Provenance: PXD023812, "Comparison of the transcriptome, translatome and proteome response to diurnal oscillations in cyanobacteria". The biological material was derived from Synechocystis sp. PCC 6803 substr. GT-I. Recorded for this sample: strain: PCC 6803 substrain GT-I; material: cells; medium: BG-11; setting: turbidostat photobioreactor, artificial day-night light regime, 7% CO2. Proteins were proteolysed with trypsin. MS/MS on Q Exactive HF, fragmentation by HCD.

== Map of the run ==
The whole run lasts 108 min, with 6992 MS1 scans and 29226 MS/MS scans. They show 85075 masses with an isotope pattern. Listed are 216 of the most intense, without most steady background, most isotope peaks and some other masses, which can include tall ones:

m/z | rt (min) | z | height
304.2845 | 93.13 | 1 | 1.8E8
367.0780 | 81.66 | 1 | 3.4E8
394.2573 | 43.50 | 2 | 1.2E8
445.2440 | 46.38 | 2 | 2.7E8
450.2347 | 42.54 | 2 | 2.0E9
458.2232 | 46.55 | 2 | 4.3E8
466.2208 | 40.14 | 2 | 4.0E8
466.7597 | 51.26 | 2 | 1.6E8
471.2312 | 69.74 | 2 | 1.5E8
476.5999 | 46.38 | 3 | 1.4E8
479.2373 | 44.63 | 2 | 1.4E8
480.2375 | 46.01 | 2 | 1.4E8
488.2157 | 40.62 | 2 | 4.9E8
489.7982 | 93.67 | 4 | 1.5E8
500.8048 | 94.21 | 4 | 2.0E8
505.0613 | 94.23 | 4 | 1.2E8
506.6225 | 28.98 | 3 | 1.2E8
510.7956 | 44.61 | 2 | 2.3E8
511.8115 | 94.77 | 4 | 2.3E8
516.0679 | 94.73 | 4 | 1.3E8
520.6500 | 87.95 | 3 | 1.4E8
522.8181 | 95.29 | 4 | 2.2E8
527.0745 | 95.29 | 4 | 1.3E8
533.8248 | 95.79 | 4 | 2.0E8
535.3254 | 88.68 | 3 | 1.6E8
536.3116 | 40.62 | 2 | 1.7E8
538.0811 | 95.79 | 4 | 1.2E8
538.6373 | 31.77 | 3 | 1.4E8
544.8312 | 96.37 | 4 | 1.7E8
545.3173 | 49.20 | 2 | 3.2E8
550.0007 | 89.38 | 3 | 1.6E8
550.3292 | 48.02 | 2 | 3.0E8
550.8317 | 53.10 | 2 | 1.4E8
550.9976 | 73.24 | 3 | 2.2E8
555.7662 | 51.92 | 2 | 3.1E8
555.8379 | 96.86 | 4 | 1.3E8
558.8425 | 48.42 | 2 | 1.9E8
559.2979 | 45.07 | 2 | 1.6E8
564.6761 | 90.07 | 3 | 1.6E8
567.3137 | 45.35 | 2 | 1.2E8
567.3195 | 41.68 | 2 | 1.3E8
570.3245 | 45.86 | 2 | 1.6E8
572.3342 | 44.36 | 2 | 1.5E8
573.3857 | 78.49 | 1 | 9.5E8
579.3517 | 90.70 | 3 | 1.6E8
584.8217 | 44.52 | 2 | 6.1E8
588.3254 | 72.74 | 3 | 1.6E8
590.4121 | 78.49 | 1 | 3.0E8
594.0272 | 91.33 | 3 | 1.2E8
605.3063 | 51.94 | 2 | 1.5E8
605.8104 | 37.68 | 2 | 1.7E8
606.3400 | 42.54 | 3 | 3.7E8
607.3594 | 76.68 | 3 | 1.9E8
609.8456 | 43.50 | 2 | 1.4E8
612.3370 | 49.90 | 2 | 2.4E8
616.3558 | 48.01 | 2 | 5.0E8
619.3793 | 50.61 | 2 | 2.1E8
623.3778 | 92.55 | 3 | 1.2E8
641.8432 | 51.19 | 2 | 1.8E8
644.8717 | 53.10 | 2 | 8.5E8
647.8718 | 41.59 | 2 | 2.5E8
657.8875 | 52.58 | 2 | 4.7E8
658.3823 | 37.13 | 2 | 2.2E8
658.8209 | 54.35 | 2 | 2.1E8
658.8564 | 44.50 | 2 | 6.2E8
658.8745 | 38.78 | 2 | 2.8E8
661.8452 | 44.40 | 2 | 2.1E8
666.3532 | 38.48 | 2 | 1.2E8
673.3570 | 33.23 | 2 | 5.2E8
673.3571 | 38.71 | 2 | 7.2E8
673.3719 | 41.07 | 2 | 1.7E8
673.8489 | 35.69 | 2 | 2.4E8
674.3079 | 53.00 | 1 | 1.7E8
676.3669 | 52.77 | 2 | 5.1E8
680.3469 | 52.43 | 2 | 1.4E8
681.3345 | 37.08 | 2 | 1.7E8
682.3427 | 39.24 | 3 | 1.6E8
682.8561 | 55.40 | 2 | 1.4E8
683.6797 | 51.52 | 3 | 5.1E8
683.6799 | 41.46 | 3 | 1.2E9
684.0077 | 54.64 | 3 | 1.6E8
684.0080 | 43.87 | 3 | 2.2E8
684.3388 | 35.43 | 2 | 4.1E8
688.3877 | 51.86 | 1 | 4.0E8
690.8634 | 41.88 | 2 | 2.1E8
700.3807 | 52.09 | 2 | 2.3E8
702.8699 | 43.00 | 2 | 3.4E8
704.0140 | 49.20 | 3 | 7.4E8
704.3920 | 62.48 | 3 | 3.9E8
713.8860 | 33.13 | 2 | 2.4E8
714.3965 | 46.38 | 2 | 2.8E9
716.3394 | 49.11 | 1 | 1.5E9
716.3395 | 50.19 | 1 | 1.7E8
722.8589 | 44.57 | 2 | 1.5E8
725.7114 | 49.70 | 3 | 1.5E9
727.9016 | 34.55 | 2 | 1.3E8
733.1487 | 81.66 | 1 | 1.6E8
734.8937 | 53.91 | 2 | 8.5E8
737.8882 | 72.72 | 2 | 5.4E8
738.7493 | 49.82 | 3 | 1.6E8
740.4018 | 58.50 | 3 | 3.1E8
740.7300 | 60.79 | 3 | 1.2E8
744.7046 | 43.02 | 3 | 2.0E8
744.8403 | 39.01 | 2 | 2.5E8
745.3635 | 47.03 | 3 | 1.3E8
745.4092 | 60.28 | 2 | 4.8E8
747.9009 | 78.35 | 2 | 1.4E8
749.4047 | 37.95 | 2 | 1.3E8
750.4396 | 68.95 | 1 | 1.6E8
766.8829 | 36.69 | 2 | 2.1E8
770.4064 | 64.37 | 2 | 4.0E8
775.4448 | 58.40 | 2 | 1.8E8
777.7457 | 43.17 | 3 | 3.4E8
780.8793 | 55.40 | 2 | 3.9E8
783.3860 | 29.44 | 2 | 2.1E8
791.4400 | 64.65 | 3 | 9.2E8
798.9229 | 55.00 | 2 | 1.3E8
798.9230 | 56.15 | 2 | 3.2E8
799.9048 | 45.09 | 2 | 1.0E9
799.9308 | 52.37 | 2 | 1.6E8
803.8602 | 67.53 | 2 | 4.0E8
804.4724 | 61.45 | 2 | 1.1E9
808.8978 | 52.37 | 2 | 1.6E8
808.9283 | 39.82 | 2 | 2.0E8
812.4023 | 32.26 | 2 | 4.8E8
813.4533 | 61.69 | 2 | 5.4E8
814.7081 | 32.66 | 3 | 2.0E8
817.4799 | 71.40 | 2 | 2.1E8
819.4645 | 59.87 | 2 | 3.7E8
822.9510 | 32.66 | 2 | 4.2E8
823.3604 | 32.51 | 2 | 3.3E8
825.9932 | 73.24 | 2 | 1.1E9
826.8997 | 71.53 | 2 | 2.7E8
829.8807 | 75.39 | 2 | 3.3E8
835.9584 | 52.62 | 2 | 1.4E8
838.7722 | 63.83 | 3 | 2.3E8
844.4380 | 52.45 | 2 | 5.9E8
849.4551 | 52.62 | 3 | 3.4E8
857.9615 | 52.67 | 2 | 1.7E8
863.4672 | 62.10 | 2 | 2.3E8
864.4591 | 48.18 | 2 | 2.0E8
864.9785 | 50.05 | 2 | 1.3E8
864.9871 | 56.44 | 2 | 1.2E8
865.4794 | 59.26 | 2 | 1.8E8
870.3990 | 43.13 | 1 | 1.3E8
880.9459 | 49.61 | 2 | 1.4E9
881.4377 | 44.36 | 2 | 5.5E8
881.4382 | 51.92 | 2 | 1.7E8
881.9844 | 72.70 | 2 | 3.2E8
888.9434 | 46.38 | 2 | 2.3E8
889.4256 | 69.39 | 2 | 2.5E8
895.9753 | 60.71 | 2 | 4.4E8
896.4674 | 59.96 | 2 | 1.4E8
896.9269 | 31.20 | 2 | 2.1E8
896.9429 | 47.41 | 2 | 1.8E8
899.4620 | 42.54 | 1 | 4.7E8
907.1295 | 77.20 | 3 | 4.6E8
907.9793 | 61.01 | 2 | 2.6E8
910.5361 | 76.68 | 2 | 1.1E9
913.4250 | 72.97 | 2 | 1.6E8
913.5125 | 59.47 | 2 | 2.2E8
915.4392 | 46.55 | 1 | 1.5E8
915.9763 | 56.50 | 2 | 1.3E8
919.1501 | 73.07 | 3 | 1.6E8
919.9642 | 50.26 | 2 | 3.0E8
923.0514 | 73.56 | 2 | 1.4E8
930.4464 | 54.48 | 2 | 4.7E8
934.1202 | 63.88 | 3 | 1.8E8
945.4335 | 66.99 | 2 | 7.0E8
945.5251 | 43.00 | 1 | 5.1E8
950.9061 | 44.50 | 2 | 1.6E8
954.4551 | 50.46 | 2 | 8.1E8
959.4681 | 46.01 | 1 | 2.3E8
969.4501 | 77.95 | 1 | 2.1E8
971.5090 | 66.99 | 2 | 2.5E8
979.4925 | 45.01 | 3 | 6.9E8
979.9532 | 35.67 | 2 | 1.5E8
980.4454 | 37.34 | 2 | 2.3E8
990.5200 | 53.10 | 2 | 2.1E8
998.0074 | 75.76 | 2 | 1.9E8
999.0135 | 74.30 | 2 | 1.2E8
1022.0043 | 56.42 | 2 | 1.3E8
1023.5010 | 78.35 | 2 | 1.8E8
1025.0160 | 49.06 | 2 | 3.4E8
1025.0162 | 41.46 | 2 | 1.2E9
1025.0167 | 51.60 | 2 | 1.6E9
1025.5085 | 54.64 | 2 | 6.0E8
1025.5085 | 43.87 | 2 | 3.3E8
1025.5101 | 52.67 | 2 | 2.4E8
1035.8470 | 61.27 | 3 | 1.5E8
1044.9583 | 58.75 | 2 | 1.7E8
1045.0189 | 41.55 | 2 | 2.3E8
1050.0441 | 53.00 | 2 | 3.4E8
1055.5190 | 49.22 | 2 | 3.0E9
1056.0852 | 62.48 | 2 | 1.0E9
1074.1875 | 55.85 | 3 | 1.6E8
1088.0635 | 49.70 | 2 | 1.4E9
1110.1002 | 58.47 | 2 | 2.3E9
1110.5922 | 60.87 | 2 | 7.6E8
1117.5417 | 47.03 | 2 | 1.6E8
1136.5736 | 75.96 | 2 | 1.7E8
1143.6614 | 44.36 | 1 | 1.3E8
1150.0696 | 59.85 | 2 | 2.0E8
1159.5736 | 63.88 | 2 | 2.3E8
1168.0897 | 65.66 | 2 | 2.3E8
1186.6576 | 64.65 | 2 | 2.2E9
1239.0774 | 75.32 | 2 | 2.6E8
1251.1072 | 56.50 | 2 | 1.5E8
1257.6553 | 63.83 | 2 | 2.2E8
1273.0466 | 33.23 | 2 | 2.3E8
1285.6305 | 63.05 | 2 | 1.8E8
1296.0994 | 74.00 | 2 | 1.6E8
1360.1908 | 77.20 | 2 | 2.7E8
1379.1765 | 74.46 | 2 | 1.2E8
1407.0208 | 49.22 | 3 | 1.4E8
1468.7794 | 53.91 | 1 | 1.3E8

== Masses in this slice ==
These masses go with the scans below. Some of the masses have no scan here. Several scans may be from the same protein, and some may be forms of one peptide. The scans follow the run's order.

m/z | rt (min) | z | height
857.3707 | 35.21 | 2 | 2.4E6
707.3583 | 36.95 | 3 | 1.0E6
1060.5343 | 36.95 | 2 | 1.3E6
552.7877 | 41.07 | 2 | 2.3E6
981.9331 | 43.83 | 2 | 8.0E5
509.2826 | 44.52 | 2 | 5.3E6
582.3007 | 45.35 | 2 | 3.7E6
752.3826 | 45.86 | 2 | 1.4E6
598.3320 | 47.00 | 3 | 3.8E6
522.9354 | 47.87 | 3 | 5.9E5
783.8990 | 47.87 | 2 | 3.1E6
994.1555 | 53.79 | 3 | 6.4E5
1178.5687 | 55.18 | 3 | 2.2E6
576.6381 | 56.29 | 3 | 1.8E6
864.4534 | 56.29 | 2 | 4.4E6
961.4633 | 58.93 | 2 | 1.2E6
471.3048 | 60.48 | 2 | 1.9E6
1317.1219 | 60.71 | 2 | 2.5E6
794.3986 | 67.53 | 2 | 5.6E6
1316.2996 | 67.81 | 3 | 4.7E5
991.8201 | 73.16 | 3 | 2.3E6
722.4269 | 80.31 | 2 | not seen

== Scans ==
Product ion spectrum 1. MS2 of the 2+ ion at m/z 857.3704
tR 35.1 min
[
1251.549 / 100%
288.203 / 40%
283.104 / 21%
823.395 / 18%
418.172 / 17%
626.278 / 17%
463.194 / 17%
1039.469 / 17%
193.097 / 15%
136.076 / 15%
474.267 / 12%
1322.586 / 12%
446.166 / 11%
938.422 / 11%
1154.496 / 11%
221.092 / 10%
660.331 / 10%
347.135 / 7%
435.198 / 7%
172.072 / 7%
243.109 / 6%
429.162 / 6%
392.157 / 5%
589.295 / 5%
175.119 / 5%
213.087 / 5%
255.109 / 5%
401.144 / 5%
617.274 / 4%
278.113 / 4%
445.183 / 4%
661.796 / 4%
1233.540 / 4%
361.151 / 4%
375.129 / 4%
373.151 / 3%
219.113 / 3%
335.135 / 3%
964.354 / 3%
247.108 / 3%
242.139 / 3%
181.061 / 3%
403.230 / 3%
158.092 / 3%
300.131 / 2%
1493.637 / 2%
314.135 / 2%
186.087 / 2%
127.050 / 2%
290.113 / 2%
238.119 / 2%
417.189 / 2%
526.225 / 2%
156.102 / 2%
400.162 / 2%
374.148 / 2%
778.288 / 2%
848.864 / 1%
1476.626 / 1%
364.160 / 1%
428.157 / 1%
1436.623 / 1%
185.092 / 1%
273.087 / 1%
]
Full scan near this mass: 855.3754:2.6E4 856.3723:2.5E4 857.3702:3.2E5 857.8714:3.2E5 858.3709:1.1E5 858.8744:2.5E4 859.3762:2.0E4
Best hit: GYGNAPDTDYADADLR
Match confidence: confident, 99%
Protein: L-glutamate gamma-semialdehyde dehydrogenase (putA, P74275)
Matched peaks: y11 at 1251.55, y2 at 288.20, y7 at 823.40, y11²⁺ at 626.28, b5 at 463.19, y9 at 1039.47, a2 at 193.10, immonium Y at 136.08, y4 at 474.27, y12 at 1322.59, b5-NH3 at 446.17, y8 at 938.42, y10 at 1154.50, b2 at 221.09, y6 at 660.33, a5 at 435.20, internal GN at 172.07, internal GNA at 243.11, internal PDTD at 429.16, b4 at 392.16, y5 at 589.30, y1 at 175.12, internal PD at 213.09, y11-H2O²⁺ at 617.27, b3 at 278.11, b5-H2O at 445.18, y12²⁺ at 661.80, y11-H2O at 1233.54, b4-NH3 at 375.13, internal YGN at 335.14, y3 at 403.23, y1-NH3 at 158.09, y14 at 1493.64, internal PDT at 314.14, internal NA at 186.09, b4-H2O at 374.15, parent-NH3²⁺ at 848.86, y14-NH3 at 1476.63, a4 at 364.16, y13 at 1436.62, internal PD-CO at 185.09

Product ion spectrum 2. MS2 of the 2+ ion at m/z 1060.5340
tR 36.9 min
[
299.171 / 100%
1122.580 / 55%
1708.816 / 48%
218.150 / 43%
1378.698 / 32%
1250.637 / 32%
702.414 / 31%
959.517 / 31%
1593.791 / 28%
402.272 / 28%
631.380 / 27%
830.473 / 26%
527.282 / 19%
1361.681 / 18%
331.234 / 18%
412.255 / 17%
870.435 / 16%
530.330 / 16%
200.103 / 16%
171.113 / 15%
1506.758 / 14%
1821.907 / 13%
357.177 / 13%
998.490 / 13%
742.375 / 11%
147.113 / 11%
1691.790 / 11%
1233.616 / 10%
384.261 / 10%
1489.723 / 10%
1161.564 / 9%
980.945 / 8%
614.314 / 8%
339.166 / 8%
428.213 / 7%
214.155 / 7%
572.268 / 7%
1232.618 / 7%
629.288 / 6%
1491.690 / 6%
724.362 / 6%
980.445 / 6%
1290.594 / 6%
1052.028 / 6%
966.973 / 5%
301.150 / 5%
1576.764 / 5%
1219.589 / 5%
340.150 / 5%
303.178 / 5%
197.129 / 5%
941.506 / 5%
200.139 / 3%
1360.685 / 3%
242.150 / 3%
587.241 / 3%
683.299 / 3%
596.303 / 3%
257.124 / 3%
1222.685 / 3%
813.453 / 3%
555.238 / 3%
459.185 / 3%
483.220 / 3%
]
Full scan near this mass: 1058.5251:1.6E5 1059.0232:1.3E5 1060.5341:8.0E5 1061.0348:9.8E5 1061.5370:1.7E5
Best hit: VAQIDSQQQYEQATQAIAK
Match confidence: confident, 99%
Protein: L-glutamate gamma-semialdehyde dehydrogenase (putA, P74275)
Matched peaks: b3 at 299.17, y10 at 1122.58, y15 at 1708.82, y2 at 218.15, y12 at 1378.70, y11 at 1250.64, y7 at 702.41, y9 at 959.52, y14 at 1593.79, y4 at 402.27, y6 at 631.38, y8 at 830.47, b5 at 527.28, y12-NH3 at 1361.68, y3 at 331.23, b4 at 412.26, b8 at 870.44, y5 at 530.33, internal AQ at 200.10, b2 at 171.11, y13 at 1506.76, y16 at 1821.91, internal QID at 357.18, b9 at 998.49, b7 at 742.38, y1 at 147.11, y15-NH3 at 1691.79, y11-NH3 at 1233.62, y4-H2O at 384.26, y13-NH3 at 1489.72, b10 at 1161.56, b6 at 614.31, internal AQID at 428.21, internal QI-CO at 214.16, y11-H2O at 1232.62, b7-H2O at 724.36, b11 at 1290.59, parent-NH3²⁺ at 1052.03, y17-NH3²⁺ at 966.97, internal QAT at 301.15, y14-NH3 at 1576.76, y9-H2O at 941.51, y2-H2O at 200.14, y12-H2O at 1360.69, internal QI at 242.15, b6-H2O at 596.30, internal QQ at 257.12, y8-NH3 at 813.45, internal DSQQ at 459.19

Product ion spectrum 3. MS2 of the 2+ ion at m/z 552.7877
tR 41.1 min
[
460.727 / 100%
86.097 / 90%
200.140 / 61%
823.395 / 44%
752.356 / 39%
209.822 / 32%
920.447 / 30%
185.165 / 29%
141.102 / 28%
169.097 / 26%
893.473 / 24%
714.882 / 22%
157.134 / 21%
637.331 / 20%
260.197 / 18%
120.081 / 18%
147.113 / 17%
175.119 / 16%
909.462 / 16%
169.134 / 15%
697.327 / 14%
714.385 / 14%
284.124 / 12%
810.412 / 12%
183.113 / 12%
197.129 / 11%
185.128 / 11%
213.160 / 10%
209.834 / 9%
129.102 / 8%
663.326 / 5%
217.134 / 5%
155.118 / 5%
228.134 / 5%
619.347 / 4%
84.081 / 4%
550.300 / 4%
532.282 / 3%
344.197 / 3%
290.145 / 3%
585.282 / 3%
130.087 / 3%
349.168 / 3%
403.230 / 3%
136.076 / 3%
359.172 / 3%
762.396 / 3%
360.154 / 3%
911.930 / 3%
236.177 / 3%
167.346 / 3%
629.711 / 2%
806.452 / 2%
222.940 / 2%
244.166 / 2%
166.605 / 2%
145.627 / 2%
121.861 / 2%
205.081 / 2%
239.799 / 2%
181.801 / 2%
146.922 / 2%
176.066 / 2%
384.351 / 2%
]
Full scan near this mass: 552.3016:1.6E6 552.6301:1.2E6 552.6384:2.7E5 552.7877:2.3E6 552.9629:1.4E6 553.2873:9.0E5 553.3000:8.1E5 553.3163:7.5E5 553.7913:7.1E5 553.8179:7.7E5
Best hit: LAPADSFLDR
Match confidence: confident, 99%
Protein: Glycine dehydrogenase (decarboxylating) (gcvP, P74416)
Matched peaks: y8²⁺ at 460.73, immonium L/I at 86.10, y7 at 823.40, y6 at 752.36, y8 at 920.45, internal AP-CO at 141.10, internal AP at 169.10, a2 at 157.13, y5 at 637.33, immonium F at 120.08, y1 at 175.12, internal PAD at 284.12, b2 at 185.13, y4 at 550.30, y2 at 290.15, y3 at 403.23

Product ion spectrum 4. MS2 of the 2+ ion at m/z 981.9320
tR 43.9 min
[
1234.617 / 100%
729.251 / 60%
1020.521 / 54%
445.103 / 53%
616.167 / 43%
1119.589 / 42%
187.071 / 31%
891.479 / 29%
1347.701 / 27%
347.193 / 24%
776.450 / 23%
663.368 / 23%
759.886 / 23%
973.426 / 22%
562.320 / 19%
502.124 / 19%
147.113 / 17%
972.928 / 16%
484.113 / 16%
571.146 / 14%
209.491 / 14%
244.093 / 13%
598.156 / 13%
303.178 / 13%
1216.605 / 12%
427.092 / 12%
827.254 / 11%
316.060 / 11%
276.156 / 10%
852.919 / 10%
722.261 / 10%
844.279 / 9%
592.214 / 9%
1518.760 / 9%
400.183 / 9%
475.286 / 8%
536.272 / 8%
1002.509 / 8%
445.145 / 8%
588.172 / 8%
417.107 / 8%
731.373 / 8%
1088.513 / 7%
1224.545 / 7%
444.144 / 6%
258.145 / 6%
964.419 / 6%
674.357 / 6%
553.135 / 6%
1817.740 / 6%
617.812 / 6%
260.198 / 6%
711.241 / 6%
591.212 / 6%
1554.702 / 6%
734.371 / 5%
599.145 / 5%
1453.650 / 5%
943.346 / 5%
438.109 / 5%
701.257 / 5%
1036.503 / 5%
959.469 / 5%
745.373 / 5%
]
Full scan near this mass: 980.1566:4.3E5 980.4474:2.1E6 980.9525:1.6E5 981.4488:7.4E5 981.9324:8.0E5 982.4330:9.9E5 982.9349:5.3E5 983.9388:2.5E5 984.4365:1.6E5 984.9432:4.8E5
Best hit: C(pyrocam)DGEGNIDVEDLTSKAEK
Match confidence: likely, 75%
Protein: Glycine dehydrogenase (decarboxylating) (gcvP, P74416), if the peptide is right
Matched peaks: y11 at 1234.62, b7 at 729.25, y9 at 1020.52, b4 at 445.10, b6 at 616.17, y10 at 1119.59, internal GE at 187.07, y8 at 891.48, y12 at 1347.70, y3 at 347.19, y7 at 776.45, y6 at 663.37, y14²⁺ at 759.89, parent-NH3²⁺ at 973.43, y5 at 562.32, b5 at 502.12, y1 at 147.11, parent-H2O²⁺ at 972.93, b5-H2O at 484.11, internal GEG at 244.09, b6-H2O at 598.16, y11-H2O at 1216.61, b4-H2O at 427.09, b8-NH3 at 827.25, b3 at 316.06, y2 at 276.16, y16²⁺ at 852.92, b8 at 844.28, y14 at 1518.76, internal GNID at 400.18, y4 at 475.29, y9-H2O at 1002.51, a6 at 588.17, a4 at 417.11, y13²⁺ at 731.37, y2-H2O at 258.15, y12²⁺ at 674.36, y11²⁺ at 617.81, b7-H2O at 711.24, b6-NH3 at 599.15, b9 at 943.35, a7 at 701.26

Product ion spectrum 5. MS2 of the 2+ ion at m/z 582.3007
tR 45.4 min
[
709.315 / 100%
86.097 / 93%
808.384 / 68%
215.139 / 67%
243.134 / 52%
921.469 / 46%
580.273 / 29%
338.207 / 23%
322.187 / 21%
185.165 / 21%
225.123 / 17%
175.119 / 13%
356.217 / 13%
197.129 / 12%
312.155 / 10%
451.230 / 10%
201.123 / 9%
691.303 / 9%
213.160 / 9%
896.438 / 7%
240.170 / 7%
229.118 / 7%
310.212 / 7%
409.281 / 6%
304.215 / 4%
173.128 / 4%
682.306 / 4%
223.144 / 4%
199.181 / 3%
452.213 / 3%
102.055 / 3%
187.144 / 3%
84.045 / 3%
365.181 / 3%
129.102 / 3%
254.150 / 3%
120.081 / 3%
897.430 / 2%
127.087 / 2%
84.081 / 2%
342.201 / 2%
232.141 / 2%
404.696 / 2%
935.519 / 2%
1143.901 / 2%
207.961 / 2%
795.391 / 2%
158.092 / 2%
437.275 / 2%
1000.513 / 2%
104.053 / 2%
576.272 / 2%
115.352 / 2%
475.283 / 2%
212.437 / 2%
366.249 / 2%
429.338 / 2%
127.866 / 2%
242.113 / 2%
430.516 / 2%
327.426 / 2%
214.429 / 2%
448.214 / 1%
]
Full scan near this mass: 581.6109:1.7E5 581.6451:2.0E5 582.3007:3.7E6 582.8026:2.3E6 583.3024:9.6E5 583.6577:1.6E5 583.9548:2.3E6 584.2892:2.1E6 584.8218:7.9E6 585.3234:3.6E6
Best hit: ELLVEEEFR
Match confidence: confident, 99%
Protein: L-glutamate gamma-semialdehyde dehydrogenase (putA, P74275)
Matched peaks: y5 at 709.32, immonium L/I at 86.10, y6 at 808.38, a2 at 215.14, b2 at 243.13, y7 at 921.47, y4 at 580.27, b3-H2O at 338.21, y2 at 322.19, internal LV-CO at 185.17, b2-H2O at 225.12, y1 at 175.12, b3 at 356.22, y3 at 451.23, internal VE-CO at 201.12, y5-H2O at 691.30, internal LV at 213.16, internal VE at 229.12, a1 at 102.06, immonium E-H2O at 84.05, immonium F at 120.08, internal LVE at 342.20, y6²⁺ at 404.70, y1-NH3 at 158.09, b4-H2O at 437.28

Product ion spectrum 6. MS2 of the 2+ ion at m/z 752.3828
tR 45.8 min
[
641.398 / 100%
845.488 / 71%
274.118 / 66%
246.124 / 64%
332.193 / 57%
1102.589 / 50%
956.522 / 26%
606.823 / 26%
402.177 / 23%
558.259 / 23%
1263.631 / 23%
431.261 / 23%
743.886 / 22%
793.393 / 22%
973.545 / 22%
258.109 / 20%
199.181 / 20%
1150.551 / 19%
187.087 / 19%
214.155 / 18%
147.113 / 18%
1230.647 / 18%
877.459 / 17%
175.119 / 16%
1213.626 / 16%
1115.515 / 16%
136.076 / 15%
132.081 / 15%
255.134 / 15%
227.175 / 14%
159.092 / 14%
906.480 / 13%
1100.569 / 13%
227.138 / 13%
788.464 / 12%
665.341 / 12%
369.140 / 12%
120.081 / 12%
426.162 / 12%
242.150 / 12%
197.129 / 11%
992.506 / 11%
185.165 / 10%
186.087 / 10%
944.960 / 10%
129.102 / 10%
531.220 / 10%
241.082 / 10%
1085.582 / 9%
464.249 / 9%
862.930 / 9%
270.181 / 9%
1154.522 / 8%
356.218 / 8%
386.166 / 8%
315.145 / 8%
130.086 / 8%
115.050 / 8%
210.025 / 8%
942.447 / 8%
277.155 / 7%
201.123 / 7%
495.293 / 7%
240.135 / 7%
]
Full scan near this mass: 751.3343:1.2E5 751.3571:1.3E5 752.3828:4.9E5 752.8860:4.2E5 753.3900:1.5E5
Best hit: SWQEQGFPLVGQK
Match confidence: confident, 99%
Protein: Ssr2317 protein (ssr2317, P73166)
Matched peaks: y6 at 641.40, y8 at 845.49, b2 at 274.12, a2 at 246.12, y3 at 332.19, y10 at 1102.59, y9-NH3 at 956.52, y11-H2O²⁺ at 606.82, b3 at 402.18, y4 at 431.26, y9 at 973.55, internal QE at 258.11, y1 at 147.11, y11 at 1230.65, y11-NH3 at 1213.63, immonium W at 159.09, y7 at 788.46, immonium F at 120.08, internal QG at 186.09, y1-H2O at 129.10, b4 at 531.22, internal LVG at 270.18, internal QEQ at 386.17, internal WQ at 315.15, y1-NH3 at 130.09, internal PLVGQ at 495.29

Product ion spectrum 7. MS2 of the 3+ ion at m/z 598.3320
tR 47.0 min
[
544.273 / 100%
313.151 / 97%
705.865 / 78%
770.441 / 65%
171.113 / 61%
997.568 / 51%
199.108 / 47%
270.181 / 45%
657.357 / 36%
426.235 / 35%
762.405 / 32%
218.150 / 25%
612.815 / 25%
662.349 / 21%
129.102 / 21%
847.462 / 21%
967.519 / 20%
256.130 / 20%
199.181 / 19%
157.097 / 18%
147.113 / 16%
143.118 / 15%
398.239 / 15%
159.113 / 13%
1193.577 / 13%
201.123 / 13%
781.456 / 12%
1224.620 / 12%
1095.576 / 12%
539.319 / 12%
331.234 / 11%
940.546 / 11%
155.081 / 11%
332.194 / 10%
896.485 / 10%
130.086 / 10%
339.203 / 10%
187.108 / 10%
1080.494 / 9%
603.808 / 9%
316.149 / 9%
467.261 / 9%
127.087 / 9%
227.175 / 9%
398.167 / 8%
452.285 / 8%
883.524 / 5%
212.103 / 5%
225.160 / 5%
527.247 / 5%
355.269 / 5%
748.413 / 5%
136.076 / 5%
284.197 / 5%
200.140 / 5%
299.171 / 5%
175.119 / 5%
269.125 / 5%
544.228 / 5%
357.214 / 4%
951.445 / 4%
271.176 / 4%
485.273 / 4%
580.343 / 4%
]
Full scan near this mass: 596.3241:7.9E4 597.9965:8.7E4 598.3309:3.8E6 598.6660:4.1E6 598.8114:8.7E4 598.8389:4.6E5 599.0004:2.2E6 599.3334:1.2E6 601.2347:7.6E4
Best hit: VGLISVEQADHALEIAK
Match confidence: confident, 99%
Protein: L-glutamate gamma-semialdehyde dehydrogenase (putA, P74275)
Matched peaks: y13²⁺ at 705.87, b3 at 270.18, y14²⁺ at 762.41, y2 at 218.15, y11²⁺ at 612.82, y12²⁺ at 662.35, a2 at 129.10, y16²⁺ at 847.46, y9 at 967.52, b2 at 157.10, y1 at 147.11, y2-NH3 at 201.12, y7 at 781.46, y11 at 1224.62, y10 at 1095.58, y3 at 331.23, y8 at 896.49, y1-NH3 at 130.09, y11-H2O²⁺ at 603.81, internal SVE at 316.15, b5-H2O at 452.29, internal GLI at 284.20, y2-H2O at 200.14

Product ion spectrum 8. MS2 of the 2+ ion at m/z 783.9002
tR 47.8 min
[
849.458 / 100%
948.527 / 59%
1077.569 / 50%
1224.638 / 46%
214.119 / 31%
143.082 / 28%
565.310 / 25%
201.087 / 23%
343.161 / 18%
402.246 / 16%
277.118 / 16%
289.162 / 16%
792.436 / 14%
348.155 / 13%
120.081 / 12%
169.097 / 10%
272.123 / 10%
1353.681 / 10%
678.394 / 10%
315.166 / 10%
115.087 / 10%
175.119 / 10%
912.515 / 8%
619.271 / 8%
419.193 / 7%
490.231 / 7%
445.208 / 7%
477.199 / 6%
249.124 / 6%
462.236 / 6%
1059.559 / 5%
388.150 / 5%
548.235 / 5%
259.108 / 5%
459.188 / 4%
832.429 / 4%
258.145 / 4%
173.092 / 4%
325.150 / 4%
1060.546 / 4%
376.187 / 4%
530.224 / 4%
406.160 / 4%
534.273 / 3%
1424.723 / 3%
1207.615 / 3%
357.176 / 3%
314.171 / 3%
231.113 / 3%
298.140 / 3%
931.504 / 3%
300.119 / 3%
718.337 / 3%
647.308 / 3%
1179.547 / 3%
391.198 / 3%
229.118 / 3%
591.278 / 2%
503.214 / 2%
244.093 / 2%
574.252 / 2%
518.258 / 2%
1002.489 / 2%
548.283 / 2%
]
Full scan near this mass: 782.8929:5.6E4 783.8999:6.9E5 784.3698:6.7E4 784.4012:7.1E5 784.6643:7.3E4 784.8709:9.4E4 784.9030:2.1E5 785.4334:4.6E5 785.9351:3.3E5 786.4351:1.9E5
Best hit: AAAEFEVGNLYINR
Match confidence: confident, 99%
Protein: L-glutamate gamma-semialdehyde dehydrogenase (putA, P74275)
Matched peaks: y7 at 849.46, y8 at 948.53, y9 at 1077.57, y10 at 1224.64, b3 at 214.12, b2 at 143.08, y4 at 565.31, internal AE at 201.09, b4 at 343.16, y3 at 402.25, internal EF at 277.12, y2 at 289.16, y6 at 792.44, internal AEF at 348.16, immonium F at 120.08, internal AAE at 272.12, y11 at 1353.68, y5 at 678.39, a4 at 315.17, a2 at 115.09, y1 at 175.12, b6 at 619.27, internal AAEF at 419.19, b5 at 490.23, internal AEFE at 477.20, internal EF-CO at 249.12, a5 at 462.24, y9-H2O at 1059.56, internal EFE-H2O at 388.15, internal EF-H2O at 259.11, y7-NH3 at 832.43, internal AE-CO at 173.09, b4-H2O at 325.15, y9-NH3 at 1060.55, internal FEV at 376.19, internal EFE at 406.16, y12 at 1424.72, y10-NH3 at 1207.62, y8-NH3 at 931.50, b7 at 718.34, internal NLY at 391.20, internal EV at 229.12, a6 at 591.28, b10 at 1002.49, y4-NH3 at 548.28

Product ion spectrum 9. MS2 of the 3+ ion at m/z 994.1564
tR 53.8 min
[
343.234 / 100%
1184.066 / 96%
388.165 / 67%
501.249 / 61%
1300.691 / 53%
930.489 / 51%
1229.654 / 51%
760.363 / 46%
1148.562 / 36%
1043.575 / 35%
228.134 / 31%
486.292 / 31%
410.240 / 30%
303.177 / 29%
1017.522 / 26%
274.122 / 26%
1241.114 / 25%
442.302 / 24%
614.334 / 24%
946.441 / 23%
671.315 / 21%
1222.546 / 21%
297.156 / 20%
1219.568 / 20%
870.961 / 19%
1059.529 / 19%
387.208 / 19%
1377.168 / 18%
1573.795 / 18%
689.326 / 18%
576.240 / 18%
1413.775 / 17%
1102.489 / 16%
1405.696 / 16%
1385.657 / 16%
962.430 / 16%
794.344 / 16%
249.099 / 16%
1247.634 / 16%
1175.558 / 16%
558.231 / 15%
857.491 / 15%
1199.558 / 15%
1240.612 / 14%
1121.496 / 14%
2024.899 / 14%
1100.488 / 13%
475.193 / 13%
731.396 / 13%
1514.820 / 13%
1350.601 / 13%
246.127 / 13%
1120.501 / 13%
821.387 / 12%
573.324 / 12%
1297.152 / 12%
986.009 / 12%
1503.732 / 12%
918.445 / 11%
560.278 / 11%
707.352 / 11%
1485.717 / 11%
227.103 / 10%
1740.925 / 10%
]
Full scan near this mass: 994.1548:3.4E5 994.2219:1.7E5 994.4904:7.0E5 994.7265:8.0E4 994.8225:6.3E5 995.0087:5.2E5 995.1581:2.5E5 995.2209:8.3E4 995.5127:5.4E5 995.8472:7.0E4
Best hit: NIC(cam)LIPESAHGTNPASAVMC(cam)GMQVVPVK
Match confidence: probable, 90%
Protein: Glycine dehydrogenase (decarboxylating) (gcvP, P74416)
Matched peaks: y3 at 343.23, y23²⁺ at 1184.07, b3 at 388.17, b4 at 501.25, y10 at 1148.56, b2 at 228.13, y9 at 1017.52, y24²⁺ iso1 at 1241.11, y4 at 442.30, b5 at 614.33, internal IC(cam)L at 387.21, y26²⁺ at 1377.17, y15 at 1573.80, y13 at 1405.70, y11 at 1247.63, b11-NH3 at 1175.56, y8 at 857.49, y24²⁺ at 1240.61, y25²⁺ at 1297.15, y26³⁺ at 918.45

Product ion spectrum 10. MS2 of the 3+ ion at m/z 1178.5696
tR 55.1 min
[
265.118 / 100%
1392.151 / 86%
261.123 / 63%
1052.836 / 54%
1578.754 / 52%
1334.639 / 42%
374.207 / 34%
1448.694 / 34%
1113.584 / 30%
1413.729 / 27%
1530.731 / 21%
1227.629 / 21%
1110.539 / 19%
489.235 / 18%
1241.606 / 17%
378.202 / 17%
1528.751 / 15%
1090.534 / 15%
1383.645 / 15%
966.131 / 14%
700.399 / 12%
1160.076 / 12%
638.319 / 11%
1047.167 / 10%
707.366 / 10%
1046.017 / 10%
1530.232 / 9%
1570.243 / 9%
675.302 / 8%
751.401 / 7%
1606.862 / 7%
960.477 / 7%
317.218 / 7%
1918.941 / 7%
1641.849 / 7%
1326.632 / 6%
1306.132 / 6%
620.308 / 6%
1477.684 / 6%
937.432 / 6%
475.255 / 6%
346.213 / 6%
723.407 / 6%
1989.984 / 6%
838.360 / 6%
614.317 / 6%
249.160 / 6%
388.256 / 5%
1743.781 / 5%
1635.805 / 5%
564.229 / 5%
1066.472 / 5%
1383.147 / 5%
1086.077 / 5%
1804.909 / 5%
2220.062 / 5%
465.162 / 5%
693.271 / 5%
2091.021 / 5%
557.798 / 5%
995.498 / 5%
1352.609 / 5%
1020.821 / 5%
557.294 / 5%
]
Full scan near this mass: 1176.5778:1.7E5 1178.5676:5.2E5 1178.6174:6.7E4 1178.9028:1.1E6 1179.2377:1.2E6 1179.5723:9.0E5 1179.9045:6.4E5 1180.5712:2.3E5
Best hit: TYLPYIN(deam)GEYVETANYIDSVNPC(cam)RPSQAIGK
Match confidence: confident, 99%
Protein: L-glutamate gamma-semialdehyde dehydrogenase (putA, P74275)
Matched peaks: b2 at 265.12, y25²⁺ at 1392.15, internal PY at 261.12, y28³⁺ at 1052.84, y28²⁺ at 1578.75, y24²⁺ at 1334.64, internal YLP at 374.21, y26²⁺ at 1448.69, y10 at 1113.58, y13 at 1413.73, y27²⁺ iso1 at 1530.73, y11 at 1227.63, y20²⁺ at 1110.54, internal PYIN(deam) at 489.24, y22²⁺ at 1241.61, b3 at 378.20, y14 at 1528.75, y29³⁺ at 1090.53, y25-NH3²⁺ at 1383.65, y7 at 700.40, y21²⁺ at 1160.08, b5 at 638.32, y13²⁺ at 707.37, y19²⁺ at 1046.02, y27²⁺ at 1530.23, y28-NH3²⁺ at 1570.24, internal PYIN(deam)GE at 675.30, b6 at 751.40, y3 at 317.22, y17 at 1918.94, y15 at 1641.85, y23²⁺ at 1306.13, b5-H2O at 620.31, b4 at 475.26, a6 at 723.41, y18 at 1989.98, y11²⁺ at 614.32, y4 at 388.26, y25-H2O²⁺ at 1383.15, y16 at 1804.91, y20 at 2220.06, internal N(deam)GEY at 465.16, y19 at 2091.02, y10²⁺ iso1 at 557.80, y18²⁺ at 995.50, y10²⁺ at 557.29

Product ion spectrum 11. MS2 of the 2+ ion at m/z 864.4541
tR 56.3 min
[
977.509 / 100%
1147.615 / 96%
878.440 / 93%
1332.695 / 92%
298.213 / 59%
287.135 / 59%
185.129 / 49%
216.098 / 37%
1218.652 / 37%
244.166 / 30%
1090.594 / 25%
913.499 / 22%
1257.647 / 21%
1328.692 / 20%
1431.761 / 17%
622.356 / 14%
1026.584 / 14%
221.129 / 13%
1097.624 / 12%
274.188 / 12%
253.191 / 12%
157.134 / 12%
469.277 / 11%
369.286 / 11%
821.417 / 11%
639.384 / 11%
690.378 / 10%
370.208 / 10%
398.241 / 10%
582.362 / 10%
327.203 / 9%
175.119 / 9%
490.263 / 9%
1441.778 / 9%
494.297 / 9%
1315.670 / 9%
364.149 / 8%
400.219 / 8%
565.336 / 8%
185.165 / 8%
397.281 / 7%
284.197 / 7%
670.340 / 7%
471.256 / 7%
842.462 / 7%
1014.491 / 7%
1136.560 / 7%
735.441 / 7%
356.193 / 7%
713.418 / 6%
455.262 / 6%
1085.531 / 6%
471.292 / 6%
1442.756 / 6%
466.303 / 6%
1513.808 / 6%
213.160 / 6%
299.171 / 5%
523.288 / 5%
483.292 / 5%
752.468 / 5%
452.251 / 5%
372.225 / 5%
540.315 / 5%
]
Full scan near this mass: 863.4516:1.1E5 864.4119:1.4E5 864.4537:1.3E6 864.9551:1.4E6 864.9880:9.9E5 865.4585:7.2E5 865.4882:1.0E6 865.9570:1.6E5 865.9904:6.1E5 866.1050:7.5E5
Best hit: SQALAC(cam)AIAEELNIPK
Match confidence: confident, 99%
Protein: L-glutamate gamma-semialdehyde dehydrogenase (putA, P74275)
Matched peaks: b3 at 287.14, b2 at 216.10, y2 at 244.17, y8 at 913.50, y11 at 1257.65, y12 at 1328.69, y9 at 1026.58, y10 at 1097.62, y13 at 1441.78, b4 at 400.22, b5 at 471.26, y7 at 842.46, y6 at 713.42, y4 at 471.29, a4 at 372.23
Another precursor seems to contribute: IALVNAGIVGMTVSEVR, 2+, precursor 864.99. Ions: y1 at 175.12, b2 at 185.13, y2 at 274.19, b3 at 298.21, b4 at 397.28, y4 at 490.26, b6 at 582.36, b7 at 639.38, y6 at 690.38, b8 at 752.47, y7 at 821.42, y8 at 878.44, y9 at 977.51, y10 at 1090.59, y11 at 1147.62, y12 at 1218.65, y13 at 1332.70, y14 at 1431.76

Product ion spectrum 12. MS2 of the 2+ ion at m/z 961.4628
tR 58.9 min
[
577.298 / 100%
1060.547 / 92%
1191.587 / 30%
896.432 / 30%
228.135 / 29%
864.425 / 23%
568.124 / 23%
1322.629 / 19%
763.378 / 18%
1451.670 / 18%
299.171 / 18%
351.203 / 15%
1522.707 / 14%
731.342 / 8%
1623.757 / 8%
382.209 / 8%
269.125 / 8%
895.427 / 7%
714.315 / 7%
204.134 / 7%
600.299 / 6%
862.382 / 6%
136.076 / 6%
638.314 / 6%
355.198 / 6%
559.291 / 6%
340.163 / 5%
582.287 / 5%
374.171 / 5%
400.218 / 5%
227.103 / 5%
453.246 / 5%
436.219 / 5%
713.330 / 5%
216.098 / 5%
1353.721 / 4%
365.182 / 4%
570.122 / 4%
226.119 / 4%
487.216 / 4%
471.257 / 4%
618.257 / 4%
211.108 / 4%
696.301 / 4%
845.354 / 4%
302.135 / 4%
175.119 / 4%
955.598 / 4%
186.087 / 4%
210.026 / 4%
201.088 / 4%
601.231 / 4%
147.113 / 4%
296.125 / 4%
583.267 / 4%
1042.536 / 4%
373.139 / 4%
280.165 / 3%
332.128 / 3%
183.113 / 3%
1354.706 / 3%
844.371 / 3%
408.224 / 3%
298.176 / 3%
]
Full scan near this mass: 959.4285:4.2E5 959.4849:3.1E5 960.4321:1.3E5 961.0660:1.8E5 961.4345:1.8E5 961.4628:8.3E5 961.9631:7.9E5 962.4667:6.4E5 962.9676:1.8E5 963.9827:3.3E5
Best hit: LNATAEMMPVTWPEFGK
Match confidence: confident, 99%
Protein: Glycine dehydrogenase (decarboxylating) (gcvP, P74416)
Matched peaks: y5 at 577.30, y9 at 1060.55, y10 at 1191.59, b2 at 228.14, y7 at 864.43, y11 at 1322.63, y6 at 763.38, y12 at 1451.67, b3 at 299.17, y3 at 351.20, y13 at 1522.71, b7 at 731.34, y14 at 1623.76, b4-H2O at 382.21, b7-NH3 at 714.32, y2 at 204.13, b6 at 600.30, b8 at 862.38, y5-H2O at 559.29, b6-H2O at 582.29, internal PEF at 374.17, b4 at 400.22, internal PE at 227.10, b5-H2O at 453.25, b7-H2O at 713.33, b5 at 471.26, b2-NH3 at 211.11, b8-NH3 at 845.35, internal TAE at 302.14, internal NA at 186.09, internal AE at 201.09, y1 at 147.11, b6-NH3 at 583.27, y9-H2O at 1042.54, internal PVT-H2O at 280.17, internal AEM at 332.13, b8-H2O at 844.37, internal PVT at 298.18

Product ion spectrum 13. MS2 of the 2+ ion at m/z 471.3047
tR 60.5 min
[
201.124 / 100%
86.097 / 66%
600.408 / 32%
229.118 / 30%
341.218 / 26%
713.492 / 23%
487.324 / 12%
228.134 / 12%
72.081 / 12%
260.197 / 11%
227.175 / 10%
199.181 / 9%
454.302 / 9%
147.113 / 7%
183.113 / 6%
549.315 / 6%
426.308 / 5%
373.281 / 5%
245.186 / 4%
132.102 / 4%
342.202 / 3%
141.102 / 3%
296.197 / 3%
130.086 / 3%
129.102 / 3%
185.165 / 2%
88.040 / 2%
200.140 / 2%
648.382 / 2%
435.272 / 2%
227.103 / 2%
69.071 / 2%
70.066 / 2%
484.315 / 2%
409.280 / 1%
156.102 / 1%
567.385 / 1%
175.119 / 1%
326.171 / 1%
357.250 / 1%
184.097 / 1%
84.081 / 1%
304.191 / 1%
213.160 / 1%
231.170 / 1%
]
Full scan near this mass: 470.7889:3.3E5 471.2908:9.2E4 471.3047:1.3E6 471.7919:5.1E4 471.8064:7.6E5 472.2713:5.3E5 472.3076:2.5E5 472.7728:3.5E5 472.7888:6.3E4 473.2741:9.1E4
Best hit: DLILNILK
Match confidence: confident, 99%
Protein: L-glutamate gamma-semialdehyde dehydrogenase (putA, P74275)
Matched peaks: a2 at 201.12, immonium L/I at 86.10, y5 at 600.41, b2 at 229.12, internal ILN at 341.22, y6 at 713.49, y4 at 487.32, internal LN at 228.13, y2 at 260.20, internal LI at 227.18, internal LI-CO at 199.18, internal LILN at 454.30, y1 at 147.11, y3 at 373.28, b3 at 342.20, y1-NH3 at 130.09, y1-H2O at 129.10, a1 at 88.04, internal LN-CO at 200.14, y6²⁺ at 357.25, immonium K-NH3 at 84.08

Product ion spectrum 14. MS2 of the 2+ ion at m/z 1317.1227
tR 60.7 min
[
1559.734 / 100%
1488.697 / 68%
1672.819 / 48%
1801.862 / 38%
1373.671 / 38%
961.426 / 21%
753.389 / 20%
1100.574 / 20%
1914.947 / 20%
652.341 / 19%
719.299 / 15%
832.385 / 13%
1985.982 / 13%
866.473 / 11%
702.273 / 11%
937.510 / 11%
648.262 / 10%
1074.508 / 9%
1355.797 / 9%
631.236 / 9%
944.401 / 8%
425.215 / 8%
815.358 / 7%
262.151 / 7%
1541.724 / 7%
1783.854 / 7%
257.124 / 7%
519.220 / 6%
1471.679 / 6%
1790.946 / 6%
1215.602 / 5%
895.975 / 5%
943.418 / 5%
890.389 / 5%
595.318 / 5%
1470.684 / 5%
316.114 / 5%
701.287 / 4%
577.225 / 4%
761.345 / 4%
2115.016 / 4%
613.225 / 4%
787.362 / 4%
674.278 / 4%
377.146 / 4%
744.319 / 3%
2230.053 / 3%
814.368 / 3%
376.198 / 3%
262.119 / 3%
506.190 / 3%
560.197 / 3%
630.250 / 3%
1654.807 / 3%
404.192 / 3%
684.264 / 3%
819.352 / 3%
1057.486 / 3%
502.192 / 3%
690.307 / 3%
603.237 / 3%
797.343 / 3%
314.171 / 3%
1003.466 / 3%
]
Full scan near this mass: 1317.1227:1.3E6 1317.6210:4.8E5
Best hit: AANFDEALEIAN(deam)GTDYALTGGLYSR
Match confidence: confident, 99%
Protein: L-glutamate gamma-semialdehyde dehydrogenase (putA, P74275)
Matched peaks: y15 at 1559.73, y14 at 1488.70, y16 at 1672.82, y17 at 1801.86, y13 at 1373.67, b9 at 961.43, y7 at 753.39, y10 at 1100.57, y18 at 1914.95, y6 at 652.34, b7 at 719.30, b8 at 832.39, y19 at 1985.98, y8 at 866.47, b7-NH3 at 702.27, y9 at 937.51, b6 at 648.26, b10 at 1074.51, b6-NH3 at 631.24, b9-NH3 at 944.40, y3 at 425.22, b8-NH3 at 815.36, y2 at 262.15, y15-H2O at 1541.72, y17-H2O at 1783.85, b3 at 257.12, b5 at 519.22, y14-NH3 at 1471.68, y11 at 1215.60, b9-H2O at 943.42, y5 at 595.32, y14-H2O at 1470.68, internal DEA at 316.11, b7-H2O at 701.29, y20 at 2115.02, internal NFD at 377.15, y21 at 2230.05, b8-H2O at 814.37, a4 at 376.20, internal NF at 262.12, internal NFDE at 506.19, b6-H2O at 630.25, y16-H2O at 1654.81, b4 at 404.19, b10-NH3 at 1057.49, b5-NH3 at 502.19, internal EAL at 314.17

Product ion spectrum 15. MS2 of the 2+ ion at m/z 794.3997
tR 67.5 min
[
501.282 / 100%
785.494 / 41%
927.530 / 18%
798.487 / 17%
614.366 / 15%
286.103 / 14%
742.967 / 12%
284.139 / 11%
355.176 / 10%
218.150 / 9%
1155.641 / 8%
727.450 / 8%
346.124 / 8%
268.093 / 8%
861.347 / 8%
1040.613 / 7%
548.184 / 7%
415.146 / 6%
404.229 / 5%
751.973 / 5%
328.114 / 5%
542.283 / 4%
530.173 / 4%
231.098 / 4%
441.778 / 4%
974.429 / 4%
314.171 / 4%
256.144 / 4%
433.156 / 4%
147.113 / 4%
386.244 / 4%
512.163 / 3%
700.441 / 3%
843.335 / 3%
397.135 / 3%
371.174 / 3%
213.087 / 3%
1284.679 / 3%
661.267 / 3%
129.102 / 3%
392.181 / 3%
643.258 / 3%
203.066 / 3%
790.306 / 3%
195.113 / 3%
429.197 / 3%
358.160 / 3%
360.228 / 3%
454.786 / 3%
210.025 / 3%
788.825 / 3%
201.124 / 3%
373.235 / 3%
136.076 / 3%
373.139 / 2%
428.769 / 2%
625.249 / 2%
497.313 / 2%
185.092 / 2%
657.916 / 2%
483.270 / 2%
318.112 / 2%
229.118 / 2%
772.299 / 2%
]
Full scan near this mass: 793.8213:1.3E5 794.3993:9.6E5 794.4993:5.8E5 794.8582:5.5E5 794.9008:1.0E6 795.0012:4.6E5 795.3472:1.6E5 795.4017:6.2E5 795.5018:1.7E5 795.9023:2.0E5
Best hit: DSTEDLEALIPWAK
Match confidence: confident, 99%
Protein: L-glutamate gamma-semialdehyde dehydrogenase (putA, P74275)
Matched peaks: y4 at 501.28, y8 at 927.53, y7 at 798.49, y5 at 614.37, b3-H2O at 286.10, internal PW at 284.14, internal PWA at 355.18, y2 at 218.15, y10 at 1155.64, y6 at 727.45, internal TED at 346.12, b8 at 861.35, y9 at 1040.61, b5 at 548.18, b4-H2O at 415.15, y3 at 404.23, internal TED-H2O at 328.11, b5-H2O at 530.17, internal TE at 231.10, b9 at 974.43, internal LEA at 314.17, internal PW-CO at 256.14, b4 at 433.16, y1 at 147.11, b8-H2O at 843.34, internal TE-H2O at 213.09, y11 at 1284.68, b6 at 661.27, y1-H2O at 129.10, b6-H2O at 643.26, b2 at 203.07, b7 at 790.31, internal DLEA at 429.20, internal EDL at 358.16, y2-NH3 at 201.12, y4-H2O at 483.27, internal DL at 229.12, b7-H2O at 772.30

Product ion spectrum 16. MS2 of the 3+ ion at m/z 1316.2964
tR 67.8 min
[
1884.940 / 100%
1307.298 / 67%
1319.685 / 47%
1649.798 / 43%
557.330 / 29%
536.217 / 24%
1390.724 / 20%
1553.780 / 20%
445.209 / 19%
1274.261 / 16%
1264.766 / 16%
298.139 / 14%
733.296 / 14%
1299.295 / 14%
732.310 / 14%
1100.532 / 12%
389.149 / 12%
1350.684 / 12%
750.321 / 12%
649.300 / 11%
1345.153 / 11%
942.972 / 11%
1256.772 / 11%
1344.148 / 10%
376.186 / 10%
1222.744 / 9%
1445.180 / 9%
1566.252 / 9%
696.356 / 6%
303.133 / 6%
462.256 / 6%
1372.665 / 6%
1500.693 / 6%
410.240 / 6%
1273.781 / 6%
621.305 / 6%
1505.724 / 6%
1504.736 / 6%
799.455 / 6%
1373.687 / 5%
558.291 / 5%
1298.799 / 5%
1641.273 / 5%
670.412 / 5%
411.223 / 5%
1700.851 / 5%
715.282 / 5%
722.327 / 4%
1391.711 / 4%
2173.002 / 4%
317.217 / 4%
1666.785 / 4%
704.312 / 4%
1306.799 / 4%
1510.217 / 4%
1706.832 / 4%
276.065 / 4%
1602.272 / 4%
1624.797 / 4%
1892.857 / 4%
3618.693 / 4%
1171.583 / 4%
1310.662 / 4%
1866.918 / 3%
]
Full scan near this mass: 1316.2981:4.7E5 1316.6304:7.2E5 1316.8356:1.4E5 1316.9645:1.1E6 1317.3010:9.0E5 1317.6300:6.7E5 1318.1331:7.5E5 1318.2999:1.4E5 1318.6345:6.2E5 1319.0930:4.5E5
Best hit: FIDC(cam)LPALQSN(deam)SEIANHLQQYMSEEEVELPEALK
Match confidence: likely, 80%
Alternative assignments: FIDC(cam)LPALQSNSEIAN(deam)HLQQYMSEEEVELPEALK (unlikely, 5%)
Protein: L-glutamate gamma-semialdehyde dehydrogenase (putA, P74275)
Matched peaks (best match): y29²⁺ at 1649.80, y5 at 557.33, b4 at 536.22, internal PEA at 298.14, internal IDC(cam) at 389.15, b5 at 649.30, y23²⁺ at 1344.15, b3 at 376.19, y25²⁺ at 1445.18, y26-NH3²⁺ at 1500.69, internal PALQ at 410.24, a5 at 621.31, y7 at 799.46, y29-NH3²⁺ at 1641.27, y6 at 670.41, internal LPEA at 411.22, y14 at 1666.79

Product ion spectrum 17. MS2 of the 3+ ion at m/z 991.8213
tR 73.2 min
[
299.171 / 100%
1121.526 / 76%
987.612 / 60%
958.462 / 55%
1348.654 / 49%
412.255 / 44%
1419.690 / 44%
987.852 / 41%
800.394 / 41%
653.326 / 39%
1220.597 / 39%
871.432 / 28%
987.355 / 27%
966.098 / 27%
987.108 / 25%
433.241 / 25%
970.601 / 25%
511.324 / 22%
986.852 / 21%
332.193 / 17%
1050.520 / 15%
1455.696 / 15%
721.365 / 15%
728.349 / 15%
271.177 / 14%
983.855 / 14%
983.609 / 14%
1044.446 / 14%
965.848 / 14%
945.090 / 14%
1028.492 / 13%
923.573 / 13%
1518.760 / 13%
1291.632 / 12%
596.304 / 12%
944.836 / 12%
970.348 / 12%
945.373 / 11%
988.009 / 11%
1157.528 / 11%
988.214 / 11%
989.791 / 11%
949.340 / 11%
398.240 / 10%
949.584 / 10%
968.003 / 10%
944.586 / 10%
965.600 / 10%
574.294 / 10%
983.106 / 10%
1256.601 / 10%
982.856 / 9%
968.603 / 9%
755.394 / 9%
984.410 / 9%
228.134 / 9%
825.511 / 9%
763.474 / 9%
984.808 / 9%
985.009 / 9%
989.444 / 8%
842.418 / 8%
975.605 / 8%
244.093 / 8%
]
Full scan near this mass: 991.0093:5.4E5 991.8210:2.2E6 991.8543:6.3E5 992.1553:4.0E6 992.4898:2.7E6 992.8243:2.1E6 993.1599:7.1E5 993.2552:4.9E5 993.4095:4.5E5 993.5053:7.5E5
Best hit: NAIIVDESADLDQAVAGAVYSAFGYTGQK
Match confidence: confident, 99%
Protein: L-glutamate gamma-semialdehyde dehydrogenase (putA, P74275)
Matched peaks: b3 at 299.17, y10 at 1121.53, y9 at 958.46, y13 at 1348.65, b4 at 412.26, y14 at 1419.69, y7 at 800.39, y6 at 653.33, y11 at 1220.60, y8 at 871.43, y4 at 433.24, b5 at 511.32, y3 at 332.19, b14 at 1455.70, a3 at 271.18, b10 at 1028.49, y15 at 1518.76, y12 at 1291.63, y5 at 596.30, b12 at 1256.60, b7 at 755.39, internal VAG at 228.13, b8 at 842.42, internal DQ at 244.09

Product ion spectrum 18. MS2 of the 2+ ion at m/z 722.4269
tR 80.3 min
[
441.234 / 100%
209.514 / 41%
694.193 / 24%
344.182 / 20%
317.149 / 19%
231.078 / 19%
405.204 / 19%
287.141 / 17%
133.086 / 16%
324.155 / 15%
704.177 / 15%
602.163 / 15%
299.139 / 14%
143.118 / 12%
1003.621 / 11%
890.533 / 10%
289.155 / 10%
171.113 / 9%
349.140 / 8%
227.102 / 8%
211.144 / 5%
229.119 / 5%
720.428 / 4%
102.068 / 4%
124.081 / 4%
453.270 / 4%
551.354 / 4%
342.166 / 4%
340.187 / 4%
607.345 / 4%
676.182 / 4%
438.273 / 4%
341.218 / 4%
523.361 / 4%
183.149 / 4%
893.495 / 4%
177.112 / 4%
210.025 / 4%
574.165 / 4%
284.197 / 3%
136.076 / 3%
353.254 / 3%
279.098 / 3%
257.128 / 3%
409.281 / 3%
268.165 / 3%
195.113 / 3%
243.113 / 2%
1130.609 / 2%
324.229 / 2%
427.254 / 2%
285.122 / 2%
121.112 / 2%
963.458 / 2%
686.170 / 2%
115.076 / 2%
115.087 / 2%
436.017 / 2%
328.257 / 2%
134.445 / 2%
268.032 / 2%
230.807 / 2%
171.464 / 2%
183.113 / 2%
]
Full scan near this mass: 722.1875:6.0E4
Best hit: GLLGPLPLELPPEV
Match confidence: confident, 99%
Protein: Ribosome biogenesis GTPase A (slr0267, P73885)
Matched peaks: y4 at 441.23, y3 at 344.18, internal PPE at 324.16, a2 at 143.12, b10 at 1003.62, b9 at 890.53, b2 at 171.11, y2-H2O at 229.12, internal LPLE at 453.27, b6 at 551.35, internal PLE at 340.19, b5 at 438.27, b4 at 341.22, a6 at 523.36, y8 at 893.50, b3 at 284.20, internal LGP at 268.17, internal LPL at 324.23

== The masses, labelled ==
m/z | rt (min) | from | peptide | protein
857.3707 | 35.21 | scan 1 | GYGNAPDTDYADADLR | putA
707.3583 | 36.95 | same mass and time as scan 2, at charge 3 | VAQIDSQQQYEQATQAIAK | putA
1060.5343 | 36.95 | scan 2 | VAQIDSQQQYEQATQAIAK | putA
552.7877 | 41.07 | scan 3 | LAPADSFLDR | gcvP
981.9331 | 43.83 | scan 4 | C(pyrocam)DGEGNIDVEDLTSKAEK (uncertain) | gcvP, if the peptide is right
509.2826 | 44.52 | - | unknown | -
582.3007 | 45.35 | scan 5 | ELLVEEEFR | putA
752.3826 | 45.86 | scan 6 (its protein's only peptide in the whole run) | SWQEQGFPLVGQK | Ssr2317 protein (P73166) (rests on one peptide)
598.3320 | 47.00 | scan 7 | VGLISVEQADHALEIAK | putA
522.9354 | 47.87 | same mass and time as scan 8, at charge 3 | AAAEFEVGNLYINR | putA
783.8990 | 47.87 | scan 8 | AAAEFEVGNLYINR | putA
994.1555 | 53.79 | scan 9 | NIC(cam)LIPESAHGTNPASAVMC(cam)GMQVVPVK | gcvP
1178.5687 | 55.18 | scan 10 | TYLPYIN(deam)GEYVETANYIDSVNPC(cam)RPSQAIGK | putA
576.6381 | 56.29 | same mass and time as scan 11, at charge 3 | SQALAC(cam)AIAEELNIPK | putA
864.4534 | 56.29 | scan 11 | SQALAC(cam)AIAEELNIPK | putA
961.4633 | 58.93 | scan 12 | LNATAEMMPVTWPEFGK | gcvP
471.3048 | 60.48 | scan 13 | DLILNILK | putA
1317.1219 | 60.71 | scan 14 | AANFDEALEIAN(deam)GTDYALTGGLYSR | putA
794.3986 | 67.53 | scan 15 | DSTEDLEALIPWAK | putA
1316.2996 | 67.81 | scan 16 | FIDC(cam)LPALQSN(deam)SEIANHLQQYMSEEEVELPEALK (uncertain) | putA
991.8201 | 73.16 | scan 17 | NAIIVDESADLDQAVAGAVYSAFGYTGQK | putA
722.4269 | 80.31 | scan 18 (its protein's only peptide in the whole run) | GLLGPLPLELPPEV | Ribosome biogenesis GTPase A (P73885) (rests on one peptide)

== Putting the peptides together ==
- Scans 1, 2, 5, 7, 8, 10, 11, 13, 14, 15, 16 and 17: 12 peptides of L-glutamate gamma-semialdehyde dehydrogenase (putA, P74275). These scans cover residues 2-20, 63-96, 257-273, 288-301, 369-384, 468-483, 500-547, 754-782, 889-913 and 921-934 of its 990 residues.
- Scans 3, 9 and 12: 3 peptides of Glycine dehydrogenase (decarboxylating) (gcvP, P74416). These scans cover residues 27-36, 534-550 and 614-641 of its 983 residues. Scan 4 may belong here too.